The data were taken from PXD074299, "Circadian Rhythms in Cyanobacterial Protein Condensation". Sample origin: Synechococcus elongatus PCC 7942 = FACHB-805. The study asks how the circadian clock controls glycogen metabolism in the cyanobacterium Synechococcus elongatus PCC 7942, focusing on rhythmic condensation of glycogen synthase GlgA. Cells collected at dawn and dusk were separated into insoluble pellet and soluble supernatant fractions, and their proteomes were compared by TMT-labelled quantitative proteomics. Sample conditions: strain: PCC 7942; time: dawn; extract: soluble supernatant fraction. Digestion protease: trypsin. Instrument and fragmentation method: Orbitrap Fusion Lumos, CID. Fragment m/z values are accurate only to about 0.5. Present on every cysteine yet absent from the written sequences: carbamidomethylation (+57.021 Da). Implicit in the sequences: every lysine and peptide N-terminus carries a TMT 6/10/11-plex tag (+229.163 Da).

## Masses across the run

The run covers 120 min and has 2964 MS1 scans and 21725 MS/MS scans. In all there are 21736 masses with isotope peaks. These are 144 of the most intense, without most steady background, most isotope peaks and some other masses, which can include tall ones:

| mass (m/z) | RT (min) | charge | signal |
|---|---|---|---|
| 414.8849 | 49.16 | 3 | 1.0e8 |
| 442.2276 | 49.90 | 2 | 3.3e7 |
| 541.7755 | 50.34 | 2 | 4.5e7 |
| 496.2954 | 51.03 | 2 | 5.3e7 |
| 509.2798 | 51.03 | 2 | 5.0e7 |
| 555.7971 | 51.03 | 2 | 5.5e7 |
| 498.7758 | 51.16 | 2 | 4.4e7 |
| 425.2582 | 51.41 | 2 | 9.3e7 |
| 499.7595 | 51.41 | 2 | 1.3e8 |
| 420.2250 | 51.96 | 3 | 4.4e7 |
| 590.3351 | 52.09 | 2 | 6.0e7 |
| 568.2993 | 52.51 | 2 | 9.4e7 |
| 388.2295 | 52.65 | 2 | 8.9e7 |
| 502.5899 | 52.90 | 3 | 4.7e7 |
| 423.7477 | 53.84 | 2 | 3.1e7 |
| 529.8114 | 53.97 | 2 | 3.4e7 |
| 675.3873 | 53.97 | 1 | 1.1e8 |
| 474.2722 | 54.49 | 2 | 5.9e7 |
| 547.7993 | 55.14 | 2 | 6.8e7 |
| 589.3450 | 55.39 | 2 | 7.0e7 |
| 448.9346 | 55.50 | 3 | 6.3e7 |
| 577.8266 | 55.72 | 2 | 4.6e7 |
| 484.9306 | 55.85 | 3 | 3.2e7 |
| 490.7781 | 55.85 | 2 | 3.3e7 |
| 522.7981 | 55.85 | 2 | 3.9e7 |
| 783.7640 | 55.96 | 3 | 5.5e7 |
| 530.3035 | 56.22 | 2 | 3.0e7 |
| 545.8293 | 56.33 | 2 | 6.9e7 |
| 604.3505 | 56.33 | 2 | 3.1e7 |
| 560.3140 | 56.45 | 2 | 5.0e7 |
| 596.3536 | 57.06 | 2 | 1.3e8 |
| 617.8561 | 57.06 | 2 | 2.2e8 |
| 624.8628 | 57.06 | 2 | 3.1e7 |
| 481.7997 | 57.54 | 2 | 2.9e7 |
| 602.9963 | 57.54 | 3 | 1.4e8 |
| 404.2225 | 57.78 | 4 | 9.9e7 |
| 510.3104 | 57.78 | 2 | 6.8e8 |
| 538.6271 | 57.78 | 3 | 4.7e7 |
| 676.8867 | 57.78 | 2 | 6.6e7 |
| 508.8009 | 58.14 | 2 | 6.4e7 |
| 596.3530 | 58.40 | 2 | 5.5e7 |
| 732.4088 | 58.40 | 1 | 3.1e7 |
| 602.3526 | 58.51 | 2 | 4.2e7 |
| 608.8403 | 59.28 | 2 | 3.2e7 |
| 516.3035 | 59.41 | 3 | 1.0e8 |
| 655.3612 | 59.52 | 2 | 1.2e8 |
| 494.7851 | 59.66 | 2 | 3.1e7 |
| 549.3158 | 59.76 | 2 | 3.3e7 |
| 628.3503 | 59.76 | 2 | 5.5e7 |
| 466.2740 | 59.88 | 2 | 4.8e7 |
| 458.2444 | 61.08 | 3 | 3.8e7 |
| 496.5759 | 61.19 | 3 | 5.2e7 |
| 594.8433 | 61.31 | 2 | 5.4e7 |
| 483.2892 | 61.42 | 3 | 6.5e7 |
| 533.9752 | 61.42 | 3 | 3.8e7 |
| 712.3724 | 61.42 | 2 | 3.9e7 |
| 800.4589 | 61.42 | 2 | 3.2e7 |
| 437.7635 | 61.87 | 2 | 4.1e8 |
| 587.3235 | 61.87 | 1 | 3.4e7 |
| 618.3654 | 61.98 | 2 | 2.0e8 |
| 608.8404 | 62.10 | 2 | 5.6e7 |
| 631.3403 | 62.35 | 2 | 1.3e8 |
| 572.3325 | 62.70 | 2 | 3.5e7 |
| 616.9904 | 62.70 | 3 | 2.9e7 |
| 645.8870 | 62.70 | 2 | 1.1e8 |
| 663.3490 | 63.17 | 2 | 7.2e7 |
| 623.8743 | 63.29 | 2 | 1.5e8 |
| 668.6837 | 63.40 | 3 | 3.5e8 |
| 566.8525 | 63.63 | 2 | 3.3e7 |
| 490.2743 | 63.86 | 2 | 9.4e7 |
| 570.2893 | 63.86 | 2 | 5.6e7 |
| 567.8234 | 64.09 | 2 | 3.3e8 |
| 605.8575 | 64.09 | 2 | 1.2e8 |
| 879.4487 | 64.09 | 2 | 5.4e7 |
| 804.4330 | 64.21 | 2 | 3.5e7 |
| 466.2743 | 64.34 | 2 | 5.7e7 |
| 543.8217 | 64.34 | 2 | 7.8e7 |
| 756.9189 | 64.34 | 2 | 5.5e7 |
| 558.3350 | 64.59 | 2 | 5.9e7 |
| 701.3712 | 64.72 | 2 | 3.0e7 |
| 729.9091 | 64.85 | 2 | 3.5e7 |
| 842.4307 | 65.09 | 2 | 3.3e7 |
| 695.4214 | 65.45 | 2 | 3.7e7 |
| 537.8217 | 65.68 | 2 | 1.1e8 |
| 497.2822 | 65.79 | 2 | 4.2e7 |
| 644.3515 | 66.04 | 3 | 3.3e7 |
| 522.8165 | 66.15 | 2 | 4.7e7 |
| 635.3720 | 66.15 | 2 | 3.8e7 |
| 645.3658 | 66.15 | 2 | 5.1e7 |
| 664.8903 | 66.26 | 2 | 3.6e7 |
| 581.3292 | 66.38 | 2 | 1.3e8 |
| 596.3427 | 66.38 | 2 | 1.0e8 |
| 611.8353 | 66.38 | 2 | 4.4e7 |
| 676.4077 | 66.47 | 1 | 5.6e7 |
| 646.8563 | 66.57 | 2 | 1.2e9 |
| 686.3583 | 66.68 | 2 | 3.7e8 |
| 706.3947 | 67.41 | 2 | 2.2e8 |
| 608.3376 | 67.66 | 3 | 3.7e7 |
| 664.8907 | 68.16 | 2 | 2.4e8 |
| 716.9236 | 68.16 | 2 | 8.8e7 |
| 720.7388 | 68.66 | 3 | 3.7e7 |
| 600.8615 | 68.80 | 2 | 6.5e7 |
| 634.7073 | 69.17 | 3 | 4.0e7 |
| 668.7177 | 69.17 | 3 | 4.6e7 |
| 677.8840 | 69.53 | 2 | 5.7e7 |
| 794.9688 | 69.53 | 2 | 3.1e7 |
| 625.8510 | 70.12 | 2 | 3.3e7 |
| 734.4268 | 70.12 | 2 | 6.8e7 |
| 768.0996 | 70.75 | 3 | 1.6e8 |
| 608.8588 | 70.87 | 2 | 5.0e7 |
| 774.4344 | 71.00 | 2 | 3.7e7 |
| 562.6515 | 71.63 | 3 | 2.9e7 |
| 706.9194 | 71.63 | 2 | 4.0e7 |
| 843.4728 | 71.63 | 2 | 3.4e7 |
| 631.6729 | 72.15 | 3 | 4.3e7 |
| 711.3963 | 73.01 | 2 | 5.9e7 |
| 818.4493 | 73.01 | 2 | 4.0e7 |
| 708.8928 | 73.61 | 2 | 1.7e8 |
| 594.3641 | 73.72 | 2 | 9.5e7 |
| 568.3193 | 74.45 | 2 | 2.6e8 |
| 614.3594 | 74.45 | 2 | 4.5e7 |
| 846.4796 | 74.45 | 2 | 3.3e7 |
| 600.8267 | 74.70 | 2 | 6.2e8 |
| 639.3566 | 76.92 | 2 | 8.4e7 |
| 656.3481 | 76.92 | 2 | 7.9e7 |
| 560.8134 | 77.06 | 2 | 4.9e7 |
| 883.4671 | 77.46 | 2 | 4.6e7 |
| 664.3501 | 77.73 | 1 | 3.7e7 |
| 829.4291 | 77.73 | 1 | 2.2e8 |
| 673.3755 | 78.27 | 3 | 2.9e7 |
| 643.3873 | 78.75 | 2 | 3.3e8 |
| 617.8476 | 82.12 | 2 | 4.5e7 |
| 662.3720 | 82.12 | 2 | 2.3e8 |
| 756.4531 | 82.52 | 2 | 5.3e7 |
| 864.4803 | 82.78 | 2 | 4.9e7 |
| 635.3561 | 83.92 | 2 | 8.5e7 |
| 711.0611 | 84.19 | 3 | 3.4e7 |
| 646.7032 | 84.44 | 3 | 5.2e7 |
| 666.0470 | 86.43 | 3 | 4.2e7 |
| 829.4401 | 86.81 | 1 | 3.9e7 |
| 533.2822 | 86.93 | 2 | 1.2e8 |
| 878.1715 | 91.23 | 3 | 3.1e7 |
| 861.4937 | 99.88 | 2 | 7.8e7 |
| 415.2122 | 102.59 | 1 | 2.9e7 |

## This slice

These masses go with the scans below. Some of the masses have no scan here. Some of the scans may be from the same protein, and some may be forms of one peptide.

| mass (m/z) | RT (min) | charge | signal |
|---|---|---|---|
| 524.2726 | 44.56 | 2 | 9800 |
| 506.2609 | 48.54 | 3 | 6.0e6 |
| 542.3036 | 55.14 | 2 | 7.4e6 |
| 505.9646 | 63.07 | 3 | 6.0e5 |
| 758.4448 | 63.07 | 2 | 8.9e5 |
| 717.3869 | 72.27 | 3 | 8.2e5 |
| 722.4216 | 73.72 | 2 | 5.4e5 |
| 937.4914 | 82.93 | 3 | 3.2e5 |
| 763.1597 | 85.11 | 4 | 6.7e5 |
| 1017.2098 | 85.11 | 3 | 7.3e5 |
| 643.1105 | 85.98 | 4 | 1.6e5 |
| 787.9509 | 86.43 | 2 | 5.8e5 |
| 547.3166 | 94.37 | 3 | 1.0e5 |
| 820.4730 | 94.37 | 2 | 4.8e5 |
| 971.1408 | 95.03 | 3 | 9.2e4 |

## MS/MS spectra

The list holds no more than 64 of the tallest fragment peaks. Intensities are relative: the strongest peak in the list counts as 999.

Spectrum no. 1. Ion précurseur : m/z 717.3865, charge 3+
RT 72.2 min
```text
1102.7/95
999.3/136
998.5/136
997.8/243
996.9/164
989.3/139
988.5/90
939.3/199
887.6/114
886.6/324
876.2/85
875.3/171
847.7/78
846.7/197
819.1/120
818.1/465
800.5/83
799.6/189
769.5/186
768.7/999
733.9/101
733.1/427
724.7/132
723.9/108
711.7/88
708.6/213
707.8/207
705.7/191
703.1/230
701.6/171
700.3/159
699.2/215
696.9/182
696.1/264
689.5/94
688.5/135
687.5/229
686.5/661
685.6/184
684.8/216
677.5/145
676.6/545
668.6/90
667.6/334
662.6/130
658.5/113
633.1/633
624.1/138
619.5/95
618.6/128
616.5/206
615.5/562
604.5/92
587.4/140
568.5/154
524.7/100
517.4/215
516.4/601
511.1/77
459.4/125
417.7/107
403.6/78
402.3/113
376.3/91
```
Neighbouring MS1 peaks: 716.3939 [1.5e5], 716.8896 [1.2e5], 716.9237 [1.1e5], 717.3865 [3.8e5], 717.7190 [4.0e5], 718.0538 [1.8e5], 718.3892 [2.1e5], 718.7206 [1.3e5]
Fragment ions: y3 or b2 = 402.3; y4 = 459.4; y5 = 516.4; y5 iso1 = 517.4; b8 2+ = 568.5; y6 = 615.5; y6 iso1 = 616.5; b9 2+ = 633.1; b10-H2O 2+ = 667.6; b10 2+ = 676.6; y7 = 686.5; precursor-H2O 3+ = 711.7; b11 2+ = 733.1; b12 2+ = 768.7; y8 = 799.6; y8 iso1 = 800.5; b13 2+ = 818.1; b14 2+ = 846.7; y16 2+ or b15 2+ = 875.3; y9 = 886.6; y9 iso1 = 887.6; b16 2+ = 939.3; y11 = 1102.7
Best candidate: GDRFETLSESLAVGGQVR (99%)
From: Uncharacterized protein (Synpcc7942_1875, Q31M14)

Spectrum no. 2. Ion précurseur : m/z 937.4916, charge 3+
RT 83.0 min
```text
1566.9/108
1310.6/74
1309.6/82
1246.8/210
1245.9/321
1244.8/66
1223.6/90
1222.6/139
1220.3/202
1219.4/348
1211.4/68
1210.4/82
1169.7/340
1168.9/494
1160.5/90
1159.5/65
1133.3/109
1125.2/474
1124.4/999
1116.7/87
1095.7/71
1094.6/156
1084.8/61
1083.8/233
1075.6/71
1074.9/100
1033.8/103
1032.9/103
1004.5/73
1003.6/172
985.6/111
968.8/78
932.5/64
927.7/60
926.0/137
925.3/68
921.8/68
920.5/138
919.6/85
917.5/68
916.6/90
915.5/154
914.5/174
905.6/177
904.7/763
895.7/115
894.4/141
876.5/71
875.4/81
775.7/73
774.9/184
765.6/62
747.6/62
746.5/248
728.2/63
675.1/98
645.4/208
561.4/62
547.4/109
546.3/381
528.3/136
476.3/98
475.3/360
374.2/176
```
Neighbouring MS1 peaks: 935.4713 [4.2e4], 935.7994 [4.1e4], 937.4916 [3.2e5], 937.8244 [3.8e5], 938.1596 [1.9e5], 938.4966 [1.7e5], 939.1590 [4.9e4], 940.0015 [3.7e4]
Fragment ions: y3 = 374.2; y4 = 475.3; y4 iso1 = 476.3; y5-H2O = 528.3; y5 = 546.3; y5 iso1 = 547.4; b3 = 561.4; y6 = 645.4; y7 = 746.5; y7 iso1 = 747.6; b5 = 765.6; b13-H2O 2+ = 774.9; y8 = 875.4; b6 = 894.4; b15 2+ = 904.7; y9-H2O = 914.5; y9 = 932.5; b17 2+ = 968.8; y10-H2O = 985.6; y10 = 1003.6; y10 iso1 = 1004.5; b18 2+ = 1032.9; b19 2+ = 1083.8; b8 = 1094.6; b8 iso1 = 1095.7; y11 = 1116.7; b20-H2O 2+ = 1124.4; b20 2+ = 1133.3; b21-H2O 2+ = 1159.5; b21 2+ = 1168.9; b22-H2O 2+ = 1210.4; b22 2+ = 1219.4; b9 = 1222.6; b9 iso1 = 1223.6; y12 = 1244.8; b23-H2O 2+ = 1245.9; b10 = 1309.6; b10 iso1 = 1310.6; b13 = 1566.9
Best candidate: M[Oxidation]IAGFESLQSGSIQLAGETVATAQR (99%)
From: ABC-type quaternary amine transporter (Synpcc7942_1406, Q31ND3)

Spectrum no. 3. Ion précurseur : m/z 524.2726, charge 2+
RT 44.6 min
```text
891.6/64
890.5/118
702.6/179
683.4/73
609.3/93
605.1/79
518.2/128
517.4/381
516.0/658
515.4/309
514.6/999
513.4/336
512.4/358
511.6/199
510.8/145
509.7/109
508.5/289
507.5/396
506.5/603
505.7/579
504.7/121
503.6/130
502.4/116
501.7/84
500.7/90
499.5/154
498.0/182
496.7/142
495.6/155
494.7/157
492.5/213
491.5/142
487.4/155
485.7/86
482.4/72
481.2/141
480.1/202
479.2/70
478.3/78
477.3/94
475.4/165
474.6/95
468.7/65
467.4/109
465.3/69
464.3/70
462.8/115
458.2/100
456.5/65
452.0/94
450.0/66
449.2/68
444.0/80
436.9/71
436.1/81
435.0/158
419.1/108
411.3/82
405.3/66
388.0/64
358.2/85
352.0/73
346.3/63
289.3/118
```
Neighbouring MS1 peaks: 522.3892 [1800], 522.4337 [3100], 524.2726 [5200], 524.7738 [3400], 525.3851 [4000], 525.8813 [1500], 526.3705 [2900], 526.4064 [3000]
Fragment ions: y2 = 289.3; y3 = 346.3; b1 = 358.2; a2 or y4-NH3 = 458.2; b4 = 702.6
Best candidate: QQSEGNR (90%)
From: Epoxyqueuosine reductase (queG, Q31QV7)

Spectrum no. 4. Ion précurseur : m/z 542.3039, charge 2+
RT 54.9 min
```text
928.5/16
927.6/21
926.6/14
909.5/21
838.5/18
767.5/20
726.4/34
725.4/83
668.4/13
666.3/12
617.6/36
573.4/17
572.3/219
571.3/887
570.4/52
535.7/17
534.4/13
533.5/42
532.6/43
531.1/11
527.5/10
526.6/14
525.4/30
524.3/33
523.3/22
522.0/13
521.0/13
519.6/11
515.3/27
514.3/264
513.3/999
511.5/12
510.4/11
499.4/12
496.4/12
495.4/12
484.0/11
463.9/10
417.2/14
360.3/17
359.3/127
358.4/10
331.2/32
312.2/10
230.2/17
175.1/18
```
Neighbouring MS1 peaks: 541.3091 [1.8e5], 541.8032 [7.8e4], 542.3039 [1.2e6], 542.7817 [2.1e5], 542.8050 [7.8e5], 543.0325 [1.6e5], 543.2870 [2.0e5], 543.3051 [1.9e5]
Fragment ions: a1 = 331.2; b1 = 359.3; b1 iso1 = 360.3; y5 = 513.3; y5 iso1 = 514.3; b3 = 571.3; b3 iso1 = 572.3; y7 = 725.4; y7 iso1 = 726.4; b7 = 909.5
Best candidate: EPDPVAAR (99%)
From: Citrate synthase (Synpcc7942_0612, Q31QM5)

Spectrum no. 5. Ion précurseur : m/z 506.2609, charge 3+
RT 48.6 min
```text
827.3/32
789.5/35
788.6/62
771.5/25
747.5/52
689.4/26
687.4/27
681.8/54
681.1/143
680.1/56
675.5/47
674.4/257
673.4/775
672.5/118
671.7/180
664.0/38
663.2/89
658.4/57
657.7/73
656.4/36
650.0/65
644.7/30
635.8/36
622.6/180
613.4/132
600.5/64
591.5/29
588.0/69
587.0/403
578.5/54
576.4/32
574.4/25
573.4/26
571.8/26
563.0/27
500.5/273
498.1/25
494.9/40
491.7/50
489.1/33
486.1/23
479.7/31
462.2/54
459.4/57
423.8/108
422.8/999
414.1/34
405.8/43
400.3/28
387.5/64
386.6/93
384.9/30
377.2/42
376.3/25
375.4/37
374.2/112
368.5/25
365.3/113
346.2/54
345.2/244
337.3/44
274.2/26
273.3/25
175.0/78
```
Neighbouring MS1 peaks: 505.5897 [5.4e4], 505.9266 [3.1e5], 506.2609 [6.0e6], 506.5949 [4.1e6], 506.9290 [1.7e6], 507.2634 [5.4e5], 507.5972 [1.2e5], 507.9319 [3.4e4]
Fragment ions: y1 = 175.0; y2 = 274.2; y6 2+ = 337.3; b1 = 345.2; b4 2+ = 365.3; b5 2+ = 422.8; b2 = 459.4; precursor-H2O 3+ = 500.5; b3 = 573.4; y5 = 576.4; y10 2+ = 587.0; b9-H2O 2+ = 613.4; b9 2+ = 622.6; b10 2+ = 671.7; y6 = 673.4; y6 iso1 = 674.4; y7 = 788.6; y7 iso1 = 789.5
Best candidate: DNNRDPNSTVR (99%)
From: Uncharacterized serine protease syc0938_d (syc0938_d, P05676)

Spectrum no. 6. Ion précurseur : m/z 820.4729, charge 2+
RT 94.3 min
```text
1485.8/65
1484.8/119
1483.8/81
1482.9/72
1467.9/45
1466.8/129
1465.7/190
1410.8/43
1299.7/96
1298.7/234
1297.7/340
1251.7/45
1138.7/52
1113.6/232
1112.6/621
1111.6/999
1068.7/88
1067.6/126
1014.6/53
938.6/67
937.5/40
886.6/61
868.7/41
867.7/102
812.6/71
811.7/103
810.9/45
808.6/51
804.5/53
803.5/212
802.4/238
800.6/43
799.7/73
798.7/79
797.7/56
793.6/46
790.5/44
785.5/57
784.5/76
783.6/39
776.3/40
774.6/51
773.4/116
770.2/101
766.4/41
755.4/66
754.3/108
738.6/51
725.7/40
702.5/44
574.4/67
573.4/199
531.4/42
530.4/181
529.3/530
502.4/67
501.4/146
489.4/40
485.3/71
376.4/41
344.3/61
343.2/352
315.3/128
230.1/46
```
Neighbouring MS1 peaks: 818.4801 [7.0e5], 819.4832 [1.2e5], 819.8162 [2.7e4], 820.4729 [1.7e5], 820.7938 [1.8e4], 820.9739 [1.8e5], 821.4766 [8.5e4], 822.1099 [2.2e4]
Fragment ions: a1 = 315.3; b1 = 343.2; y4-NH3 = 485.3; a2 = 501.4; b2 = 529.3; b2 iso1 = 530.4; y5 = 573.4; y5 iso1 = 574.4; b4 = 754.3; y7 = 773.4; y7 iso1 = 774.6; precursor-H2O 2+ = 811.7; y8 = 886.6; b6 = 938.6; y9 = 1014.6; b7 = 1067.6; b7 iso1 = 1068.7; y10 = 1111.6; y10 iso1 = 1112.6; b8 = 1138.7; b9 = 1251.7; y11 = 1297.7; y11 iso1 = 1298.7; b11 = 1465.7; b11 iso1 = 1466.8
Best candidate: LWPQIAEAIVDR (99%)
From: Cobalt-precorrin-5B C(1)-methyltransferase (cbiD, Q31RU7)

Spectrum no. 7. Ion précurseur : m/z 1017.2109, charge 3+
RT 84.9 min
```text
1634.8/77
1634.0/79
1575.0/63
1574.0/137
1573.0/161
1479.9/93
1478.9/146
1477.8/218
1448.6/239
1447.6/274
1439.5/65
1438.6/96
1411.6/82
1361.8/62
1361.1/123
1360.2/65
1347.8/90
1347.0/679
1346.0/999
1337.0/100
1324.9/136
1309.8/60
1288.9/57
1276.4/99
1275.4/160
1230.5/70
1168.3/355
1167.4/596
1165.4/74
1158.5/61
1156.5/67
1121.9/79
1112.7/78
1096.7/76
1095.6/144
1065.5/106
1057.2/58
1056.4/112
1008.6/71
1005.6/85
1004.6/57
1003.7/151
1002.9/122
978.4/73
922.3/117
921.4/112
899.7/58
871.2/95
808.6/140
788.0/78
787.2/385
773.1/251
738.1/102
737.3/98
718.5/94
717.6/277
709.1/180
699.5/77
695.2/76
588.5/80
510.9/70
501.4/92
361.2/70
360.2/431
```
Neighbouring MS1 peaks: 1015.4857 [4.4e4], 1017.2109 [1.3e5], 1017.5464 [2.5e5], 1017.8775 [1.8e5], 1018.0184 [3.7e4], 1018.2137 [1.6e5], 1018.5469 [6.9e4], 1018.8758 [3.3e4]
Fragment ions: y3 = 360.2; y3 iso1 = 361.2; b3 = 501.4; b7 2+ = 510.9; b4 = 588.5; b5-H2O = 699.5; b11 2+ = 709.1; b5 = 717.6; b5 iso1 = 718.5; b13 2+ = 787.2; y7 = 808.6; b15 2+ = 871.2; y8 = 921.4; b17 2+ = 978.4; b7-NH3 = 1003.7; b7-NH3 iso1 = 1004.6; y9 = 1008.6; b19-H2O 2+ = 1056.4; b19 2+ = 1065.5; y10 = 1095.6; y10 iso1 = 1096.7; b20-H2O 2+ = 1112.7; b20 2+ = 1121.9; b21 2+ = 1165.4; y22 2+ = 1167.4; y24 2+ = 1275.4; y12 = 1309.8; y25 2+ = 1324.9; b24-H2O 2+ = 1337.0; b24 2+ = 1346.0; y26 2+ = 1360.2; b26 2+ = 1438.6; y14 = 1477.8; y14 iso1 = 1478.9; b13 = 1573.0; b13 iso1 = 1574.0; y16 = 1634.0; y16 iso1 = 1634.8
Best candidate: TAVSEFRPGLEGVPATLSSISFVDGQR (99%)
From: Citrate synthase (Synpcc7942_0612, Q31QM5)

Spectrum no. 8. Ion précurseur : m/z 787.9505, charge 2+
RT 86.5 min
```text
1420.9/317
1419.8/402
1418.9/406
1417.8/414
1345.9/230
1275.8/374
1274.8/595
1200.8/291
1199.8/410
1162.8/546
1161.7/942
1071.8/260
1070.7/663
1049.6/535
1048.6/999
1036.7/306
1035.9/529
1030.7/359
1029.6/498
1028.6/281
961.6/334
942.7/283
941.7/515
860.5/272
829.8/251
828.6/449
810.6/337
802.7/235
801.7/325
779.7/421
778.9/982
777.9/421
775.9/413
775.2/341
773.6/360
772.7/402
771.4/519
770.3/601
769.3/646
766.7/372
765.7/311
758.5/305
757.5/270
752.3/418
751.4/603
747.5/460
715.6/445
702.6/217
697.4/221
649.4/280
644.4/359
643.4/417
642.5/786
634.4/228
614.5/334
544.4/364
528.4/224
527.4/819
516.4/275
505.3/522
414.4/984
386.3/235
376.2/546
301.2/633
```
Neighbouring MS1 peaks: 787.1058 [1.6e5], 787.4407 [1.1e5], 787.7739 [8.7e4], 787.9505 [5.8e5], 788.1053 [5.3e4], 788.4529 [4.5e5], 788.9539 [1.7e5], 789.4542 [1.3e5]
Fragment ions: b1 = 301.2; y4 = 376.2; a2 = 386.3; b2 = 414.4; y5 = 505.3; b3 = 527.4; b3 iso1 = 528.4; b4 = 614.5; y6 = 634.4; b5-H2O = 697.4; b5 = 715.6; y7 = 747.5; precursor-H2O 2+ = 778.9; b6 = 828.6; b6 iso1 = 829.8; y8 = 860.5; b7 = 941.7; b7 iso1 = 942.7; y9 = 961.6; y10 = 1048.6; y10 iso1 = 1049.6; b8 = 1070.7; b8 iso1 = 1071.8; y11 = 1161.7; y11 iso1 = 1162.8; b9 = 1199.8; b9 iso1 = 1200.8; y12 = 1274.8; y12 iso1 = 1275.8
Best candidate: AIISTLLEESGGR (99%)
From: ATPase (Synpcc7942_0350, Q31RD7)

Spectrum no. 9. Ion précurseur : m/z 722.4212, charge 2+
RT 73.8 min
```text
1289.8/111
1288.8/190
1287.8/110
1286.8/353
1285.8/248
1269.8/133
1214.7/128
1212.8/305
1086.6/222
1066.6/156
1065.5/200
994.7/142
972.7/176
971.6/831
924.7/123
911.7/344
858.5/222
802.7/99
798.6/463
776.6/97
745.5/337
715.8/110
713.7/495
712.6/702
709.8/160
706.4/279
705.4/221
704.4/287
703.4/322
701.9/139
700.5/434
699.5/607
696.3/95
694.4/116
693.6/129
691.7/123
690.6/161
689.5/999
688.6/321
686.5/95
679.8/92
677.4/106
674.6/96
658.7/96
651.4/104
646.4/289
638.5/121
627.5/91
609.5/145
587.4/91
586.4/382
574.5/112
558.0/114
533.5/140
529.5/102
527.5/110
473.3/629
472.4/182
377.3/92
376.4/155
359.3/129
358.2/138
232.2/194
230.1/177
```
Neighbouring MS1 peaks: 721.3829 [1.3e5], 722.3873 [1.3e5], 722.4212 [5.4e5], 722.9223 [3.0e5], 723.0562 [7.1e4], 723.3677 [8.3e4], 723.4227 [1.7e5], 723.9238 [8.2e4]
Fragment ions: y2 = 232.2; b1 = 358.2; b2 = 473.3; b3 = 586.4; b3 iso1 = 587.4; y6 = 646.4; b4 = 699.5; y7 = 745.5; b5 = 798.6; y8 = 858.5; b6 = 911.7; y9 = 971.6; y9 iso1 = 972.7; b7-H2O = 994.7; y10 = 1086.6; b9 = 1212.8; b10 = 1269.8
Best candidate: QDLLVITAEGR (99%)
From: DNA topoisomerase (ATP-hydrolyzing) (Synpcc7942_1694, Q31MJ5)

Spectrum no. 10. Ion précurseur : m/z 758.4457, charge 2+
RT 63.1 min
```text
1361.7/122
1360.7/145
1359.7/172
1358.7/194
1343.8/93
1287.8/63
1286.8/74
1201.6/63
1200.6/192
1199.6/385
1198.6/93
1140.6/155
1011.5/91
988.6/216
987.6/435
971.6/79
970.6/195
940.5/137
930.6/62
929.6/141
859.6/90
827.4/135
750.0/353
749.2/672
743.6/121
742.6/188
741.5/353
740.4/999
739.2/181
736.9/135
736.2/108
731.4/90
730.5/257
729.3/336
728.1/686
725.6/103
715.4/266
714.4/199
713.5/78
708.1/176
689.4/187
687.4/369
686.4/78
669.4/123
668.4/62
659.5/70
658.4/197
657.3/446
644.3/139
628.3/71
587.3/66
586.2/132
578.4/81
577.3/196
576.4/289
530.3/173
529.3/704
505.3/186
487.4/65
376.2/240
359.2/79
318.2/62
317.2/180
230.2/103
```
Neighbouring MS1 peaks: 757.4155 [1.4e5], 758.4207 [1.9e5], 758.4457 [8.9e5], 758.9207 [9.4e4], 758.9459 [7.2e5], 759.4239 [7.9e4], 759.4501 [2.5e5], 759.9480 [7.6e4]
Fragment ions: b1 = 317.2; y1-NH3 = 359.2; y1 = 376.2; y2-H2O = 487.4; y2 = 505.3; b3 = 529.3; b3 iso1 = 530.3; y3 = 576.4; b4 = 657.3; b4 iso1 = 658.4; y4 = 689.4; precursor-H2O 2+ = 749.2; b6 = 827.4; y6 = 859.6; b7 = 940.5; y7-NH3 = 970.6; y7-NH3 iso1 = 971.6; y7 = 987.6; y7 iso1 = 988.6; b8 = 1011.5; b9 = 1140.6; y9 = 1199.6; y9 iso1 = 1200.6
Best candidate: SPDQVALAEK (99%)
From: Uncharacterized protein (Synpcc7942_1875, Q31M14)

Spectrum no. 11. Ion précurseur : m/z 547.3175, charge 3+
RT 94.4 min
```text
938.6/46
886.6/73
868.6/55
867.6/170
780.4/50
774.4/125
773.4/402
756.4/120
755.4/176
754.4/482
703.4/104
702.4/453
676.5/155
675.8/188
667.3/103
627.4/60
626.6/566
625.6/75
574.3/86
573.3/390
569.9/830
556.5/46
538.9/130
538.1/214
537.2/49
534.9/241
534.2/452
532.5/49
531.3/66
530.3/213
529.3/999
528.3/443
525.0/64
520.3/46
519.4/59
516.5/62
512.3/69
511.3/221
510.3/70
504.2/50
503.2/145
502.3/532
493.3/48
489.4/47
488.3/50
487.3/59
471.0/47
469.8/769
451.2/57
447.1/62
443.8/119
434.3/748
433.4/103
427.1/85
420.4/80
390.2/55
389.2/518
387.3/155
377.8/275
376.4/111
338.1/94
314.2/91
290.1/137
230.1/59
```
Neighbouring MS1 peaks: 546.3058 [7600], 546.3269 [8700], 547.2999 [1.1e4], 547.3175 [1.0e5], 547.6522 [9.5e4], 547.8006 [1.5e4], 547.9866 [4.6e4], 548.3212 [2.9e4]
Same neutral mass as scan 6, at another charge and at about the same time. Shared peaks include scan 6's b2, b4, b6, y5, y7 and y8.
Fragment ions: y2 = 290.1; y7 2+ = 387.3; y3 = 389.2; y3 iso1 = 390.2; y8 2+ = 443.8; b6 2+ = 469.8; y4 = 502.3; y4 iso1 = 503.2; b2-H2O = 511.3; b2-H2O iso1 = 512.3; b2 = 529.3; b2 iso1 = 530.3; b7 2+ = 534.2; b8 2+ = 569.9; y5 = 573.3; y5 iso1 = 574.3; b9 2+ = 626.6; b10 2+ = 675.8; y6 = 702.4; y6 iso1 = 703.4; b4 = 754.4; b4 iso1 = 755.4; y7 = 773.4; y7 iso1 = 774.4; b5 = 867.6; b5 iso1 = 868.6; y8 = 886.6; b6 = 938.6
Best candidate: LWPQIAEAIVDR (99%)
From: Cobalt-precorrin-5B C(1)-methyltransferase (cbiD, Q31RU7)

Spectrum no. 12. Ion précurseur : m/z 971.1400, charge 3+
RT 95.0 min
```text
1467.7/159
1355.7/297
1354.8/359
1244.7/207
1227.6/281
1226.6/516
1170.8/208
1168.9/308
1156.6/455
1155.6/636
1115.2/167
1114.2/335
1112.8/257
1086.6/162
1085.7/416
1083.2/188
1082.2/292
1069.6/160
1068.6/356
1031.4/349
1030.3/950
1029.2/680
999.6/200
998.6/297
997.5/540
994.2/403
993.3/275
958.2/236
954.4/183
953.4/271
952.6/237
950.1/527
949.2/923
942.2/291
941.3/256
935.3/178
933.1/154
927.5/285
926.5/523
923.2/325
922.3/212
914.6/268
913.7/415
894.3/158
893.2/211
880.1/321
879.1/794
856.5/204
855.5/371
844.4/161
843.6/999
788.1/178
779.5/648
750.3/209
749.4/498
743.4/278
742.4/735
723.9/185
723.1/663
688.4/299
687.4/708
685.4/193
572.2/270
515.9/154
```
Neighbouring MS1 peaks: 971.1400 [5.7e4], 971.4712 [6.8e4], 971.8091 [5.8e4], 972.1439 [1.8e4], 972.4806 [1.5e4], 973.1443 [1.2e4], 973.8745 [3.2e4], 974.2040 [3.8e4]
Fragment ions: b7 2+ = 515.9; y4 = 572.2; y5 = 685.4; b10 2+ = 687.4; b11 2+ = 723.1; y6 = 742.4; y6 iso1 = 743.4; b4 = 749.4; b4 iso1 = 750.3; b12 2+ = 779.5; b13 2+ = 843.6; y7 = 855.5; y7 iso1 = 856.5; b14 2+ = 879.1; y17 2+ or b6 = 893.2; b15 2+ = 922.3; y8 = 926.5; y8 iso1 = 927.5; y18 2+ = 941.3; b16 2+ = 958.2; y9 = 997.5; y9 iso1 = 998.6; b18 2+ = 1029.2; b7 = 1030.3; b7 iso1 = 1031.4; y10 = 1068.6; y10 iso1 = 1069.6; y21 2+ = 1082.2; b19 2+ = 1085.7; b20 2+ = 1114.2; y11 = 1155.6; y11 iso1 = 1156.6; b21 2+ = 1170.8; y12 = 1226.6; y12 iso1 = 1227.6; y13 = 1354.8; y13 iso1 = 1355.7; y14 = 1467.7
Best candidate: CFPDSGHPMDALQASAAALGLFYSR (99%)
From: Citrate synthase (Synpcc7942_0612, Q31QM5)

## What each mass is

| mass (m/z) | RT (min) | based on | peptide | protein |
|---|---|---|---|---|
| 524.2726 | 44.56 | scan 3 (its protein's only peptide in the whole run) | QQSEGNR | queG (rests on one peptide) |
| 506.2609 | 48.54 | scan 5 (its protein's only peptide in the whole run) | DNNRDPNSTVR | syc0938_d (rests on one peptide) |
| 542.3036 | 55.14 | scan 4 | EPDPVAAR | Citrate synthase (Q31QM5) |
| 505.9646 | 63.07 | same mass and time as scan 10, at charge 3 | SPDQVALAEK | Uncharacterized protein (Q31M14) |
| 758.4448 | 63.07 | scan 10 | SPDQVALAEK | Uncharacterized protein (Q31M14) |
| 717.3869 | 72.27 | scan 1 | GDRFETLSESLAVGGQVR | Uncharacterized protein (Q31M14) |
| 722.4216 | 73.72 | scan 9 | QDLLVITAEGR | DNA topoisomerase (ATP-hydrolyzing) (Q31MJ5) |
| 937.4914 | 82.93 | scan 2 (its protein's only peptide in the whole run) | M[Oxidation]IAGFESLQSGSIQLAGETVATAQR | ABC-type quaternary amine transporter (Q31ND3) (rests on one peptide) |
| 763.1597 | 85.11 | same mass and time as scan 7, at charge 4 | TAVSEFRPGLEGVPATLSSISFVDGQR | Citrate synthase (Q31QM5) |
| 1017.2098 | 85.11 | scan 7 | TAVSEFRPGLEGVPATLSSISFVDGQR | Citrate synthase (Q31QM5) |
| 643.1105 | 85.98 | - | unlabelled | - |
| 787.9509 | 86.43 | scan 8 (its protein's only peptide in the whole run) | AIISTLLEESGGR | ATPase (Q31RD7) (rests on one peptide) |
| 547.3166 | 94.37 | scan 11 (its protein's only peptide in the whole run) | LWPQIAEAIVDR | cbiD (rests on one peptide) |
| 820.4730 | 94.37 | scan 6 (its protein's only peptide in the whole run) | LWPQIAEAIVDR | cbiD (rests on one peptide) |
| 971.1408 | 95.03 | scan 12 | CFPDSGHPMDALQASAAALGLFYSR | Citrate synthase (Q31QM5) |

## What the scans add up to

- Scans 1 and 10: 2 peptides of Uncharacterized protein (Synpcc7942_1875, Q31M14). These scans cover residues 42-59 and 116-125 of its 466 residues.
- Scans 4, 7 and 12: 3 peptides of Citrate synthase (Synpcc7942_0612, Q31QM5). These scans cover residues 2-28, 88-112 and 169-176 of its 386 residues.